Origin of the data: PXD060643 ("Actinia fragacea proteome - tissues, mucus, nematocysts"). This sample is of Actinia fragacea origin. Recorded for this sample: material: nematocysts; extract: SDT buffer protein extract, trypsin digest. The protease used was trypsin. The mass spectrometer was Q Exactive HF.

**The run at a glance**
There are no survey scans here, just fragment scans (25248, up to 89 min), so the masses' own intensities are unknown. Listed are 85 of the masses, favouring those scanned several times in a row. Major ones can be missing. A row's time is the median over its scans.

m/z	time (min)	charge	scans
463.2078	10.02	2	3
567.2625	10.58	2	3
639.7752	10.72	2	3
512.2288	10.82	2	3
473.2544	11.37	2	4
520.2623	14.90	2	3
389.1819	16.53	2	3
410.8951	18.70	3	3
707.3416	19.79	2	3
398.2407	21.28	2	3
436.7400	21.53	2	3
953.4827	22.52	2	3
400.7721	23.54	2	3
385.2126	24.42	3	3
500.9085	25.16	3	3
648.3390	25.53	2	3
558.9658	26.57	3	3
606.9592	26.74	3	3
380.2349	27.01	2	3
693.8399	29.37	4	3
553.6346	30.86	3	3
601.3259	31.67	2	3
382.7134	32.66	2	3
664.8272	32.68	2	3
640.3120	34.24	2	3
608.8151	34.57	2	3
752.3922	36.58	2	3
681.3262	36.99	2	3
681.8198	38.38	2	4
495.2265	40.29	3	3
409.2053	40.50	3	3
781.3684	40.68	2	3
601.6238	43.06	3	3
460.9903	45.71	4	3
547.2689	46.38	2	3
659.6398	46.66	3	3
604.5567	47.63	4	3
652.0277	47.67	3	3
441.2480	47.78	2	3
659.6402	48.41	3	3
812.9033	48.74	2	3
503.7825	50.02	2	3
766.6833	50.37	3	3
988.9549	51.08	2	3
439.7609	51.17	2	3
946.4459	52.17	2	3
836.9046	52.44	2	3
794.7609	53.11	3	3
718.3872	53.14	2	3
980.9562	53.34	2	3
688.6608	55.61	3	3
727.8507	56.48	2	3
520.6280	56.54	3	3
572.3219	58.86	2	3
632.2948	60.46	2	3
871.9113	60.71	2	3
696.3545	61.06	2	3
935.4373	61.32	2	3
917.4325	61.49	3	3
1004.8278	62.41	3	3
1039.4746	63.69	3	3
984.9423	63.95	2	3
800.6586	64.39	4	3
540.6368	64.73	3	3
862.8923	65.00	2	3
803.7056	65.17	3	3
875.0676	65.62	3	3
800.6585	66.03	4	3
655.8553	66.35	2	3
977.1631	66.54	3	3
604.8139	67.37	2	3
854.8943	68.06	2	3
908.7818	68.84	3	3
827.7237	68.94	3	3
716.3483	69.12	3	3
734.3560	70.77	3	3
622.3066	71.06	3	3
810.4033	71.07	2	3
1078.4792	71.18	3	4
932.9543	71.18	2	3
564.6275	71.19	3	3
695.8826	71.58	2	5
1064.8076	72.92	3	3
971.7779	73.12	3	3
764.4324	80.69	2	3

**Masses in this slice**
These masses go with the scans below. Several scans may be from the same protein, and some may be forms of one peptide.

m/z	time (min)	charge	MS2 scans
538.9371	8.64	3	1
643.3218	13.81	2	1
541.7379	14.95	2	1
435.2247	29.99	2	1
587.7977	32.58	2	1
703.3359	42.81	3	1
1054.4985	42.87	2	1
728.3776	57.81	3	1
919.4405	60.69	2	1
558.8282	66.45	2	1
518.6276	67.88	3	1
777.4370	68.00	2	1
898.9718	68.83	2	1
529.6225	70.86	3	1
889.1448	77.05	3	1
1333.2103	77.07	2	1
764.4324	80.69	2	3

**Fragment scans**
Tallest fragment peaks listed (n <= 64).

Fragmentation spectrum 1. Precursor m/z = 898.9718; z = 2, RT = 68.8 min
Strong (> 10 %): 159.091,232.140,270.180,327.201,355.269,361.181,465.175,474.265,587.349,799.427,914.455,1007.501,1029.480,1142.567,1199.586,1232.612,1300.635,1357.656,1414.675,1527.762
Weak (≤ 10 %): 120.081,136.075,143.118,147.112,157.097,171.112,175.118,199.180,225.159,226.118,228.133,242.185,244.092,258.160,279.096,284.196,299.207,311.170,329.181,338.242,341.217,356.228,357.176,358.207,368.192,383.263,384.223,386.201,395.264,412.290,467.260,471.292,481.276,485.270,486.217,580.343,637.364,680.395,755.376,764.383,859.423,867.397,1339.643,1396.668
Interpreted peaks: int GI-CO at 143.118, b2 at 157.097, int GI at 171.112, y1 at 175.118, int IGG at 228.133, y2 at 232.140, a3 at 242.185, b3 at 270.180, int GII at 284.196, int IGGT at 329.181, int GIIG at 341.217, a4 at 355.269, y3 at 361.181, b4 at 383.263, y4 at 474.265, b7-H2O at 580.343, y5 at 587.349, b8-H2O at 637.364, y15-H2O(2+) at 755.376, y15(2+) at 764.383, y7 at 799.427, y8 at 914.455, y9 at 1029.480, y10 at 1142.567, y11 at 1199.586, y12 at 1300.635, y13-H2O at 1339.643, y13 at 1357.656, y14-H2O at 1396.668, y14 at 1414.675, y15 at 1527.762
Hits:
* VGIIGGTGIDDPDILEGR (99%)
Protein: S-methyl-5'-thioadenosine phosphorylase (LOC116299159, A0A6P8I522, Actinia tenebrosa)

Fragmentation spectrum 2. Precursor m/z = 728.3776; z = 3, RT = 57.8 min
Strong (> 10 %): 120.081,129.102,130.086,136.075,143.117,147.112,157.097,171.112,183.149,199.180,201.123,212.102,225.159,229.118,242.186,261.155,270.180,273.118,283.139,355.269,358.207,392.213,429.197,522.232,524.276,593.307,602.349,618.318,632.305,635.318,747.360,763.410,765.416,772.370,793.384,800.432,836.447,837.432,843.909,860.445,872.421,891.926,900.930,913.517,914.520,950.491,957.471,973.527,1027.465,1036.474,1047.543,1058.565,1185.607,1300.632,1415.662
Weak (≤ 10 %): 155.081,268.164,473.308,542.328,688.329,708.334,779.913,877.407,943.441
Relative to scan 1, this peptide measures about 386.18 Da heavier. The peaks in common include that scan's b2 and b3. Shifted by that mass: scan 1's y2 to 618.318 (y5 here), y3 to 747.360 (y6 here), y4 to 860.445 (y7 here), y5 to 973.527 (y8 here), y7 to 1185.607 (y10 here).
Interpreted peaks: a2 at 129.102, y1-NH3 at 130.086, int GI-CO at 143.117, y1 at 147.112, b2 at 157.097, int GI at 171.112, int ID-CO at 201.123, int ID at 229.118, a3 at 242.186, b3 at 270.180, int GGTG at 273.118, y10(2+) at 593.307, y5 at 618.318, y12(2+) at 708.334, y6 at 747.360, y14(2+) at 793.384, y15(2+) at 843.909, y7 at 860.445, y16(2+) at 872.421, y17-H2O(2+) at 891.926, y17(2+) at 900.930, y18(2+) at 957.471, y8 at 973.527, y10 at 1185.607, y11 at 1300.632, y12 at 1415.662
Hits:
* VGIIGGTGIDDPDILEGRQ(deam)EK (95%)
Protein: S-methyl-5'-thioadenosine phosphorylase (LOC116299159, A0A6P8I522, Actinia tenebrosa)

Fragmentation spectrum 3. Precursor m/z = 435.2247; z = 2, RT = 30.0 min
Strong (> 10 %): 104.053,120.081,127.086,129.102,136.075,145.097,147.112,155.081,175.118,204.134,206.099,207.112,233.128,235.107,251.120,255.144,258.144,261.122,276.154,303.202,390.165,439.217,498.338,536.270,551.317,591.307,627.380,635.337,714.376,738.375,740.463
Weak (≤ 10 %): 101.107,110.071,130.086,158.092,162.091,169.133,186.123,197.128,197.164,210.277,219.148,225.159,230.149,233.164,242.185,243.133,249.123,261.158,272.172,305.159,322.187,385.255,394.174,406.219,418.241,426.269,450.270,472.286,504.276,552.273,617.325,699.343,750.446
Interpreted peaks: immonium K at 101.107, immonium F at 120.081, y1-H2O at 129.102, y1-NH3 at 130.086, immonium Y at 136.075, y1 at 147.112, a2 at 207.112, b2 at 235.107, y2-H2O at 258.144, y2 at 276.154, int PYE at 390.165, y3 at 439.217, y4 at 536.270, y5-H2O at 617.325, y5 at 635.337
Hits:
* SFVPYEK (90%)
Protein: Glutamic acid-rich protein-like (LOC116293607, A0A6P8HPD5, Actinia tenebrosa)

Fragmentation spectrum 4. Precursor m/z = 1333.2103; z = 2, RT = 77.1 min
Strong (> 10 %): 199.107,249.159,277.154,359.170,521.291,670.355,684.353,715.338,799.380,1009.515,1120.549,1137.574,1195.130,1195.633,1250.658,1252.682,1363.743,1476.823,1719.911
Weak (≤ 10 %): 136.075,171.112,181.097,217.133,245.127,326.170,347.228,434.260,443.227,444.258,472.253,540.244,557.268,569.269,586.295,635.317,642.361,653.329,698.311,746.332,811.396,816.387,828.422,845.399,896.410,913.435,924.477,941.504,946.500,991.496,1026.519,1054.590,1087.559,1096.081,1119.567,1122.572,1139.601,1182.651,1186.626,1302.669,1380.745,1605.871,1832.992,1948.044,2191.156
Interpreted peaks: immonium Y at 136.075, int PT-CO at 171.112, int PT-H2O at 181.097, int PT at 199.107, int PF-CO at 217.133, int PF at 245.127, a2 at 249.159, b2 at 277.154, int PID at 326.170, y3 at 347.228, int PFN at 359.170, y4 at 434.260, int PTPF at 443.227, int PFNL at 472.253, y5 at 521.291, int PTPFN at 557.268, int PFNLN at 586.295, int PTPFNL at 670.355, y6 at 684.353, int PFNLNE at 715.338, y7 at 799.380, b7-NH3 at 816.387, b8 at 946.500, y9 at 1009.515, y19-NH3(2+) at 1087.559, y19(2+) at 1096.081, y10-H2O at 1119.567, y10-NH3 at 1120.549, y10 at 1137.574, y21-NH3(2+) at 1186.626, y21(2+) at 1195.130, y21(2+)+i at 1195.633, y11 at 1250.658, b11 at 1302.669, y12 at 1363.743, y13 at 1476.823, y14 at 1605.871, y15 at 1719.911, y16 at 1832.992, y19 at 2191.156
Hits:
* YLPTPFNLNEILLQPIDYSSTVK (99%)
Protein: Uncharacterized protein LOC116293405 (LOC116293405, A0A6P8HNS4, Actinia tenebrosa)

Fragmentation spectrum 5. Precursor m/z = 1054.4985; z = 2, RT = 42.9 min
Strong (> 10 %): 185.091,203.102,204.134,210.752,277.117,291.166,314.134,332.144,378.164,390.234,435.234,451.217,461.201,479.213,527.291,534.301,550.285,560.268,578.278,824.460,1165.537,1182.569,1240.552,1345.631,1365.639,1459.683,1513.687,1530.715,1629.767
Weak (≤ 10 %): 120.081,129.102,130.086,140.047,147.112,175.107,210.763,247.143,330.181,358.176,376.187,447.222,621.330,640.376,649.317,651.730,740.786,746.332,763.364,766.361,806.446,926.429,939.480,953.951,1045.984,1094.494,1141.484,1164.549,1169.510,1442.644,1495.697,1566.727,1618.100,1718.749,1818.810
Interpreted peaks: immonium F at 120.081, y1-H2O at 129.102, y1-NH3 at 130.086, y1 at 147.112, a2 at 175.107, b2-H2O at 185.091, b2 at 203.102, y2 at 204.134, int FV at 247.143, int EF at 277.117, y3 at 291.166, b3-H2O at 314.134, b3 at 332.144, int EFV-H2O at 358.176, int EFV at 376.187, int TEF at 378.164, y4 at 390.234, int PSLH at 435.234, int EFVA at 447.222, a4 at 451.217, b4-H2O at 461.201, b4 at 479.213, y5 at 527.291, int PSLHV at 534.301, a5 at 550.285, b5-H2O at 560.268, b5 at 578.278, int PSLHVS at 621.330, y6 at 640.376, b6 at 649.317, b7-NH3 at 746.332, b7 at 763.364, y8-H2O at 806.446, y8 at 824.460, b8 at 926.429, y9 at 939.480, precursor-NH3(2+) at 1045.984, y11-H2O at 1164.549, y11-NH3 at 1165.537, b10 at 1169.510, y11 at 1182.569, y12 at 1345.631, y13-NH3 at 1442.644, y13 at 1459.683, y14-NH3 at 1513.687, y14 at 1530.715, y15 at 1629.767, b15 at 1718.749
Hits:
* TTEFVANYENDPSLHVSGK (99%)
Protein: Uncharacterized protein LOC116293405 (LOC116293405, A0A6P8HNS4, Actinia tenebrosa)

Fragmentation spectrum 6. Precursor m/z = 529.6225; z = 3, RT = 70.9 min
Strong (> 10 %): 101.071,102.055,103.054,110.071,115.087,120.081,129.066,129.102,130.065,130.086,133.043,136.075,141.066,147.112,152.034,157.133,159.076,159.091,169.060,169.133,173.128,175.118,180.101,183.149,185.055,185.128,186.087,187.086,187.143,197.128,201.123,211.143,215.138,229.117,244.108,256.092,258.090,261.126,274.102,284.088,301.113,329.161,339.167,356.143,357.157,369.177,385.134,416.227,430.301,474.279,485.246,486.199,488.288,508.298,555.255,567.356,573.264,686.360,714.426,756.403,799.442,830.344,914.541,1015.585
Interpreted peaks: immonium Q at 101.071, immonium H at 110.071, immonium F at 120.081, y1-H2O at 129.102, y1-NH3 at 130.086, y1 at 147.112, b2-NH3 at 169.060, b2 at 186.087, y3(2+) at 187.143, int DSA-H2O at 256.092, int DSA at 274.102, b3-NH3 at 284.088, b3 at 301.113, y4 at 430.301, int SIFH at 485.246, y9(2+) at 508.298, y5 at 567.356, y6 at 714.426, y8 at 914.541, y9 at 1015.585
Hits:
* GQDSALTSIFHGLLK (99%)
Protein: Uncharacterized protein LOC116293405 (LOC116293405, A0A6P8HNS4, Actinia tenebrosa)

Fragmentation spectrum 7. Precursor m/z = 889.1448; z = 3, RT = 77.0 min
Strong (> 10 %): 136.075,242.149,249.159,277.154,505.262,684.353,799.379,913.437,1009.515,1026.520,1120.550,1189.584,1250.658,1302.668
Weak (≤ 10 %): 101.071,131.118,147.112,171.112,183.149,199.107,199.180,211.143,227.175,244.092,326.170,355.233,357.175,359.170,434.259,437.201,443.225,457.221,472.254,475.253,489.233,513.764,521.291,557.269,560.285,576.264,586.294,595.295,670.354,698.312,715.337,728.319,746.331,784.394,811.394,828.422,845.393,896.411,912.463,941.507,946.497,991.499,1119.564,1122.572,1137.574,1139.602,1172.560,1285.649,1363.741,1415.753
The same neutral mass as scan 4, in a different charge state and at about the same time. Shared peaks include scan 4's y4, y5, y6, y7, y9, y10, y11 and y12.
Interpreted peaks: immonium Q at 101.071, immonium Y at 136.075, y1 at 147.112, int PT-CO at 171.112, int LP-CO at 183.149, int PT at 199.107, int IL-CO at 199.180, int LP at 211.143, int IL at 227.175, int LQ at 242.149, int NE at 244.092, a2 at 249.159, b2 at 277.154, int PID at 326.170, int LLQ at 355.233, int LNE at 357.175, int PFN at 359.170, y4 at 434.259, int PTPF at 443.225, int PFNL at 472.254, b4 at 475.253, int PIDY at 489.233, y9(2+) at 505.262, y5 at 521.291, int PTPFN at 557.269, y10-H2O(2+) at 560.285, int PIDYS at 576.264, int PFNLN at 586.294, int PTPFNL at 670.354, y6 at 684.353, int PFNLNE at 715.337, y7 at 799.379, y8 at 912.463, b8 at 946.497, y9-H2O at 991.499, y9 at 1009.515, y10-H2O at 1119.564, y10-NH3 at 1120.550, y10 at 1137.574, b10-NH3 at 1172.560, b10 at 1189.584, y11 at 1250.658, b11-NH3 at 1285.649, b11 at 1302.668, y12 at 1363.741, b12 at 1415.753
Hits:
* YLPTPFNLNEILLQPIDYSSTVK (99%)
Protein: Uncharacterized protein LOC116293405 (LOC116293405, A0A6P8HNS4, Actinia tenebrosa)

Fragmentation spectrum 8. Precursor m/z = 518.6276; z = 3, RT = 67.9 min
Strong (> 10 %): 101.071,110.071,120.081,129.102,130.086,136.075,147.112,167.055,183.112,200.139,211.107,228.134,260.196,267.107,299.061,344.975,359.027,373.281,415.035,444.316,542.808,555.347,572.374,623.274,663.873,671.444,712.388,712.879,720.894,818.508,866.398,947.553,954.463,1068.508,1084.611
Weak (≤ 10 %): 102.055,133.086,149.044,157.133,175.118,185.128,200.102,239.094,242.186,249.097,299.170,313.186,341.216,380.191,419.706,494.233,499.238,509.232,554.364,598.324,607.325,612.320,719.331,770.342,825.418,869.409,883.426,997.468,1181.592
Interpreted peaks: immonium Q at 101.071, immonium E at 102.055, immonium H at 110.071, immonium F at 120.081, y1-H2O at 129.102, y1-NH3 at 130.086, y1 at 147.112, int AI-CO at 157.133, int AI at 185.128, int QA at 200.102, a2 at 200.139, b2-NH3 at 211.107, b2 at 228.134, y2-H2O at 242.186, int EH-H2O at 249.097, y2 at 260.196, int EH at 267.107, int VQA at 299.170, int QAI at 313.186, b3 at 341.216, y3 at 373.281, int LEH at 380.191, y4 at 444.316, int NLEH at 494.233, int LEHE at 509.232, y9(2+) at 542.808, y5-NH3 at 555.347, y5 at 572.374, y10-H2O(2+) at 598.324, y11(2+) at 663.873, y6 at 671.444, b6-NH3 at 719.331, y12(2+) at 720.894, y7 at 818.508, b7-NH3 at 866.398, b7 at 883.426, y8 at 947.553, y9 at 1084.611, b10 at 1181.592
Hits:
* LNLEHEFVQAILK (99%)
Protein: Uncharacterized protein LOC116293405 (LOC116293405, A0A6P8HNS4, Actinia tenebrosa)

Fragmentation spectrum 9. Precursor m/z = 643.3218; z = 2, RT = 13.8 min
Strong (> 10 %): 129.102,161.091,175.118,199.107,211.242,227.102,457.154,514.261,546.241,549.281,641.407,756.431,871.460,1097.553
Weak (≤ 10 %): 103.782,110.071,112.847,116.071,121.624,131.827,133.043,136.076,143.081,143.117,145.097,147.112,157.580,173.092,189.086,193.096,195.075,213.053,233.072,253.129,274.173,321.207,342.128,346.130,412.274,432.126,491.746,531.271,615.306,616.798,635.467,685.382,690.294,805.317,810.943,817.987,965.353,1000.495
Interpreted peaks: a2 at 161.091, y1 at 175.118, b2 at 189.086, int TP at 199.107, int PE at 227.102, y5(2+) at 321.207, int PED at 342.128, int PEDD at 457.154, y8-H2O(2+) at 491.746, y9(2+) at 549.281, y5 at 641.407, y6 at 756.431, y7 at 871.460, y8 at 1000.495, y9 at 1097.553
Hits:
* STPEDDPQLKR (99%)
Protein: Uncharacterized protein LOC116293405 (LOC116293405, A0A6P8HNS4, Actinia tenebrosa)

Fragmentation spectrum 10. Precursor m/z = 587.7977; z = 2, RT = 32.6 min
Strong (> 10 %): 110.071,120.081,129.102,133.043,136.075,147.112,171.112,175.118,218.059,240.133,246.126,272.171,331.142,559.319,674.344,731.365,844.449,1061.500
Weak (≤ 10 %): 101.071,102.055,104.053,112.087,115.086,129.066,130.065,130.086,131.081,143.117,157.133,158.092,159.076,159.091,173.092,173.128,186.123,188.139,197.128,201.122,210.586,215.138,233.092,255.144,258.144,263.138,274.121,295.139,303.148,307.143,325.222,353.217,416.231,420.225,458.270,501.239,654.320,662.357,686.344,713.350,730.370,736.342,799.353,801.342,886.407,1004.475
Interpreted peaks: immonium R-NH3 at 112.087, immonium C(cam) at 133.043, a2 at 143.117, y1-NH3 at 158.092, b2 at 171.112, y1 at 175.118, int VP at 197.128, int GC(cam) at 218.059, int C(cam)I-CO at 246.126, y2-NH3 at 255.144, y2 at 272.171, int C(cam)I at 274.121, a3 at 303.148, b3 at 331.142, y4 at 458.270, y5 at 559.319, y6 at 674.344, y7-H2O at 713.350, y7 at 731.365, y8 at 844.449, y9 at 1004.475, y10 at 1061.500
Hits:
* IGC(cam)IGDTSVPR (99%)
Protein: Uncharacterized protein LOC116300962 (LOC116300962, A0A6P8IGE0, Actinia tenebrosa)

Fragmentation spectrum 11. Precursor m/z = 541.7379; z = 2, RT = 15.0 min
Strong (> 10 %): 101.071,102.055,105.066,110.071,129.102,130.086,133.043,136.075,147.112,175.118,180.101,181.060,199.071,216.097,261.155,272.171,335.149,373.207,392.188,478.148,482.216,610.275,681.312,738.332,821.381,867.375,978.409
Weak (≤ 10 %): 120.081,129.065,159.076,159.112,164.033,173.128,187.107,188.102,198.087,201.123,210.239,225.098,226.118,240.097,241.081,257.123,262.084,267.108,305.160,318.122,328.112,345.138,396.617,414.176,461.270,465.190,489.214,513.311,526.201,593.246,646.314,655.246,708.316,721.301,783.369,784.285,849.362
Interpreted peaks: immonium Q at 101.071, immonium E at 102.055, immonium F at 120.081, int GA at 129.065, immonium C(cam) at 133.043, y1 at 175.118, a2 at 188.102, b2-H2O at 198.087, b2-NH3 at 199.071, b2 at 216.097, int GAQ at 257.123, y2-NH3 at 318.122, b3-NH3 at 328.112, y2 at 335.149, b3 at 345.138, y3-NH3 at 465.190, y3 at 482.216, y8-H2O(2+) at 489.214, y4-NH3 at 593.246, y4 at 610.275, y5 at 681.312, y6-NH3 at 721.301, y6 at 738.332, y7-H2O at 849.362, y7 at 867.375, y8-NH3 at 978.409
Hits:
* SQEGAQFC(cam)R (99%)
Protein: Eukaryotic peptide chain release factor subunit 1 (LOC116304571, A0A6P8ITB5, Actinia tenebrosa)

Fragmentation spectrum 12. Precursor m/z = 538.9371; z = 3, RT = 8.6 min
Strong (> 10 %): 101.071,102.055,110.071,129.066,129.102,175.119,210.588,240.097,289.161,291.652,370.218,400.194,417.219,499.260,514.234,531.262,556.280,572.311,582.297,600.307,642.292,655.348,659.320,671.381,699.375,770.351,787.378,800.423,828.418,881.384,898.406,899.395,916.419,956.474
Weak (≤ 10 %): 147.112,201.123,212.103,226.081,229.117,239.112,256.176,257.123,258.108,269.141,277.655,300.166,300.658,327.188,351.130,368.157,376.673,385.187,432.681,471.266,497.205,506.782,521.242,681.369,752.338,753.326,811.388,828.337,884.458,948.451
Interpreted peaks: immonium Q at 101.071, immonium E at 102.055, y1 at 175.119, int TV at 201.123, int VE at 229.117, int EQ-H2O at 240.097, b2 at 256.176, int QQ at 257.123, int EQ at 258.108, y2 at 289.161, b5-H2O(2+) at 291.652, b5(2+) at 300.658, b3 at 370.218, y3-NH3 at 400.194, y3 at 417.219, a4 at 471.266, b4 at 499.260, y4-NH3 at 514.234, y4 at 531.262, a5 at 572.311, b5-H2O at 582.297, b5 at 600.307, y5-NH3 at 642.292, y5 at 659.320, a6 at 671.381, b6-H2O at 681.369, b6 at 699.375, y6-NH3 at 770.351, y6 at 787.378, a7 at 800.423, b7-NH3 at 811.388, b7 at 828.418, y7-H2O at 898.406, y7-NH3 at 899.395, y7 at 916.419, b8 at 956.474
Hits:
* RVNETVEQQNQNR (99%)
Protein: Glutamic acid-rich protein-like (LOC116293607, A0A6P8HPD5, Actinia tenebrosa)

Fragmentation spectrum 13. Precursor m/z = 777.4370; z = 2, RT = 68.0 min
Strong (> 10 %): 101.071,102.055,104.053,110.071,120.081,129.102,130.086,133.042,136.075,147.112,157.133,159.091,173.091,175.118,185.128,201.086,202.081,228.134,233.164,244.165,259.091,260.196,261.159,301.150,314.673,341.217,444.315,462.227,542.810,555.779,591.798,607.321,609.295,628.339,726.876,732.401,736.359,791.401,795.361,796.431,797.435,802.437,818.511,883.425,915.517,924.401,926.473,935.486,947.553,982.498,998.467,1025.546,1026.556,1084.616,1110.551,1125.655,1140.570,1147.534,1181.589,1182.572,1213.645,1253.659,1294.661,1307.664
Same neutral mass as scan 8, in a different charge state and at about the same time. Shared peaks include that scan's b10, y1, y2, y4, y7, y8, y9 and y9(2+).
Interpreted peaks: immonium Q at 101.071, immonium E at 102.055, immonium H at 110.071, immonium F at 120.081, y1-H2O at 129.102, y1-NH3 at 130.086, y1 at 147.112, b2 at 228.134, y2 at 260.196, b3 at 341.217, y4 at 444.315, y9(2+) at 542.810, b9(2+) at 555.779, b5 at 607.321, b6 at 736.359, y7 at 818.511, b7 at 883.425, y8 at 947.553, b8 at 982.498, y9 at 1084.616, b9 at 1110.551, b10 at 1181.589, y10 at 1213.645, b11 at 1294.661
Hits:
* LNLEHEFVQAILK (99%)
Protein: Uncharacterized protein LOC116293405 (LOC116293405, A0A6P8HNS4, Actinia tenebrosa)

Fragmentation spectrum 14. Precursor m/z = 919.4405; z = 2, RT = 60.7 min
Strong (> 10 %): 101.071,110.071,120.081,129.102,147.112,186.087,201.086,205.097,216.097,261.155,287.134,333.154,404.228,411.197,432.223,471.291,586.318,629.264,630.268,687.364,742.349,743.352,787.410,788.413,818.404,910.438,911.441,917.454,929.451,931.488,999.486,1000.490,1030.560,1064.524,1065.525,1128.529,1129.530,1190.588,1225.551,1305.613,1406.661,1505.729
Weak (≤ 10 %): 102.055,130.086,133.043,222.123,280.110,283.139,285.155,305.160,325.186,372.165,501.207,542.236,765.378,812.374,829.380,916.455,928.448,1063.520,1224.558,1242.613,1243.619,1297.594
Interpreted peaks: immonium Q at 101.071, immonium F at 120.081, y1-H2O at 129.102, y1-NH3 at 130.086, immonium C(cam) at 133.043, y1 at 147.112, int GQ at 186.087, b2 at 205.097, y2 at 261.155, int GQV at 285.155, a3 at 305.160, int PIN at 325.186, b3 at 333.154, a4 at 404.228, b4 at 432.223, y4 at 471.291, y5 at 586.318, y6 at 687.364, y7 at 818.404, precursor-H2O(2+) at 910.438, y8 at 931.488, y9 at 1030.560, y10 at 1190.588, y11 at 1305.613, y12 at 1406.661, y13 at 1505.729
Hits:
* FGQVTDC(cam)VLMTDPINK (99%)
Protein: Heterogeneous nuclear ribonucleoproteins A2/B1-like (LOC116286583, A0A6P8H0W0, Actinia tenebrosa)

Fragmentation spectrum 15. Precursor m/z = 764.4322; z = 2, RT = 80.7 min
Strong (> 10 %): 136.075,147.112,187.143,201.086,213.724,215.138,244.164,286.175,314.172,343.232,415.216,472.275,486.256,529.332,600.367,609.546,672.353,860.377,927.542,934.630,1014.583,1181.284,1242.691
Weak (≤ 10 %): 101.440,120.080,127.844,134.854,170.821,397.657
Interpreted peaks: none made
Hits: no confident match

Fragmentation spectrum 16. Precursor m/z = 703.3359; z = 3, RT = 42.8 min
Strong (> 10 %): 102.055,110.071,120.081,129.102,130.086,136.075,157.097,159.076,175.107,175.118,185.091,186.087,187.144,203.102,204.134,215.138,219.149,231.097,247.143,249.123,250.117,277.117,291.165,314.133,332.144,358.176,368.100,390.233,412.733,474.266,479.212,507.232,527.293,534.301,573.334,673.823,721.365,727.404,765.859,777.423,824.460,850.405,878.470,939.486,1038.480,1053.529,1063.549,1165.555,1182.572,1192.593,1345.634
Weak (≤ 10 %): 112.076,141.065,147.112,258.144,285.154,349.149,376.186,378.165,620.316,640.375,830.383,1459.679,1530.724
The same neutral mass as scan 5, at another charge and at about the same time. Shared peaks include scan 5's y5, y6, y8, y9, y11, y12, y13 and y14.
Interpreted peaks: immonium E at 102.055, immonium H at 110.071, immonium F at 120.081, y1-H2O at 129.102, y1-NH3 at 130.086, immonium Y at 136.075, y1 at 147.112, a2 at 175.107, b2-H2O at 185.091, int AN at 186.087, b2 at 203.102, y2 at 204.134, int FV-CO at 219.149, int TE at 231.097, int FV at 247.143, int EF-CO at 249.123, int EF at 277.117, int VAN at 285.154, y3 at 291.165, b3-H2O at 314.133, b3 at 332.144, int ANY at 349.149, int EFV-H2O at 358.176, int EFV at 376.186, int TEF at 378.165, y4 at 390.233, y8(2+) at 412.733, b4 at 479.212, y5 at 527.293, int PSLHV at 534.301, y6 at 640.375, y7 at 727.404, y14(2+) at 765.859, y8 at 824.460, y9 at 939.486, y10 at 1053.529, y11-NH3 at 1165.555, y11 at 1182.572, y12 at 1345.634, y13 at 1459.679, y14 at 1530.724
Hits:
* TTEFVANYENDPSLHVSGK (99%)
Protein: Uncharacterized protein LOC116293405 (LOC116293405, A0A6P8HNS4, Actinia tenebrosa)
Apparently also in the isolation window: TLEGQTGFVEVAR/2 at m/z 703.87, with y1 at 175.118, b2 at 215.138, y4 at 474.266, y5 at 573.334, y7 at 777.423, y8 at 878.470, y10 at 1063.549, y11 at 1192.593

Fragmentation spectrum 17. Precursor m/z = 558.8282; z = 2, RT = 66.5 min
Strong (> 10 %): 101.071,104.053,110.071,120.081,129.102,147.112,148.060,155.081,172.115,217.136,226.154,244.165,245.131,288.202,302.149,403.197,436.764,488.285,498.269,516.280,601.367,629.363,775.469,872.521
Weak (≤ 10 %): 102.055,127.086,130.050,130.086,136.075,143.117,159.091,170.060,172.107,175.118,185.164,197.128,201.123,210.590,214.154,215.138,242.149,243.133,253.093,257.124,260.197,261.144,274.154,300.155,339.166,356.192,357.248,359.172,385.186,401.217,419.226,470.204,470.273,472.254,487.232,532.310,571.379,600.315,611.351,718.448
Interpreted peaks: immonium M at 104.053, immonium F at 120.081, int PG-CO at 127.086, y1-H2O at 129.102, y1-NH3 at 130.086, y1 at 147.112, int PG at 155.081, int TL-H2O at 197.128, int TL at 215.138, a2 at 217.136, y2-H2O at 226.154, y2 at 244.165, b2 at 245.131, int PGF at 302.149, y3 at 357.248, int PGFT at 403.197, int GFTL at 419.226, y8(2+) at 436.764, int PGFTL at 516.280, y5 at 571.379, int PGFTLI at 629.363, y6 at 718.448, y7 at 775.469, y8 at 872.521
Hits:
* MIPGFTLIPK (99%)
Protein: Thromboxane-A synthase-like (LOC116287907, A0A6P8H4K1, Actinia tenebrosa)

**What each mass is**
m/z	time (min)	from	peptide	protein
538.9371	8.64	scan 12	RVNETVEQQNQNR	Glutamic acid-rich protein-like (A0A6P8HPD5)
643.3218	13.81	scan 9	STPEDDPQLKR	Uncharacterized protein LOC116293405 (A0A6P8HNS4)
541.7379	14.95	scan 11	SQEGAQFC(cam)R	Eukaryotic peptide chain release factor subunit 1 (A0A6P8ITB5)
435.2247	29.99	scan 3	SFVPYEK	Glutamic acid-rich protein-like (A0A6P8HPD5)
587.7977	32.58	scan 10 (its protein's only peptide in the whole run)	IGC(cam)IGDTSVPR	Uncharacterized protein LOC116300962 (A0A6P8IGE0) (rests on one peptide)
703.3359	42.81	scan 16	TTEFVANYENDPSLHVSGK	Uncharacterized protein LOC116293405 (A0A6P8HNS4)
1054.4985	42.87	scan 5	TTEFVANYENDPSLHVSGK	Uncharacterized protein LOC116293405 (A0A6P8HNS4)
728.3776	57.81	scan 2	VGIIGGTGIDDPDILEGRQ(deam)EK	S-methyl-5'-thioadenosine phosphorylase (A0A6P8I522)
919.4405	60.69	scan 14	FGQVTDC(cam)VLMTDPINK	Heterogeneous nuclear ribonucleoproteins A2/B1-like (A0A6P8H0W0)
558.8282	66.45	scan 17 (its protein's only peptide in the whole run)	MIPGFTLIPK	Thromboxane-A synthase-like (A0A6P8H4K1) (rests on one peptide)
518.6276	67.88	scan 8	LNLEHEFVQAILK	Uncharacterized protein LOC116293405 (A0A6P8HNS4)
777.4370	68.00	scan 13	LNLEHEFVQAILK	Uncharacterized protein LOC116293405 (A0A6P8HNS4)
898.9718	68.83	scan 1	VGIIGGTGIDDPDILEGR	S-methyl-5'-thioadenosine phosphorylase (A0A6P8I522)
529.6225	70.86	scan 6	GQDSALTSIFHGLLK	Uncharacterized protein LOC116293405 (A0A6P8HNS4)
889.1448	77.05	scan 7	YLPTPFNLNEILLQPIDYSSTVK	Uncharacterized protein LOC116293405 (A0A6P8HNS4)
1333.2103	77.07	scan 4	YLPTPFNLNEILLQPIDYSSTVK	Uncharacterized protein LOC116293405 (A0A6P8HNS4)
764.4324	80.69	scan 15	unassigned	-

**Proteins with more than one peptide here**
- Scans 1 and 2: 2 peptides of S-methyl-5'-thioadenosine phosphorylase (LOC116299159, A0A6P8I522, Actinia tenebrosa). These scans cover residues 8-28 of its 279 residues.
- Scans 3 and 12: 2 peptides of Glutamic acid-rich protein-like (LOC116293607, A0A6P8HPD5, Actinia tenebrosa). These scans cover residues 625-631 and 659-671 of its 693 residues.
- Scans 4, 5, 6, 7, 8, 9, 13 and 16: 5 peptides of Uncharacterized protein LOC116293405 (LOC116293405, A0A6P8HNS4, Actinia tenebrosa). These scans cover residues 52-93, 140-152, 260-274 and 406-416 of its 468 residues.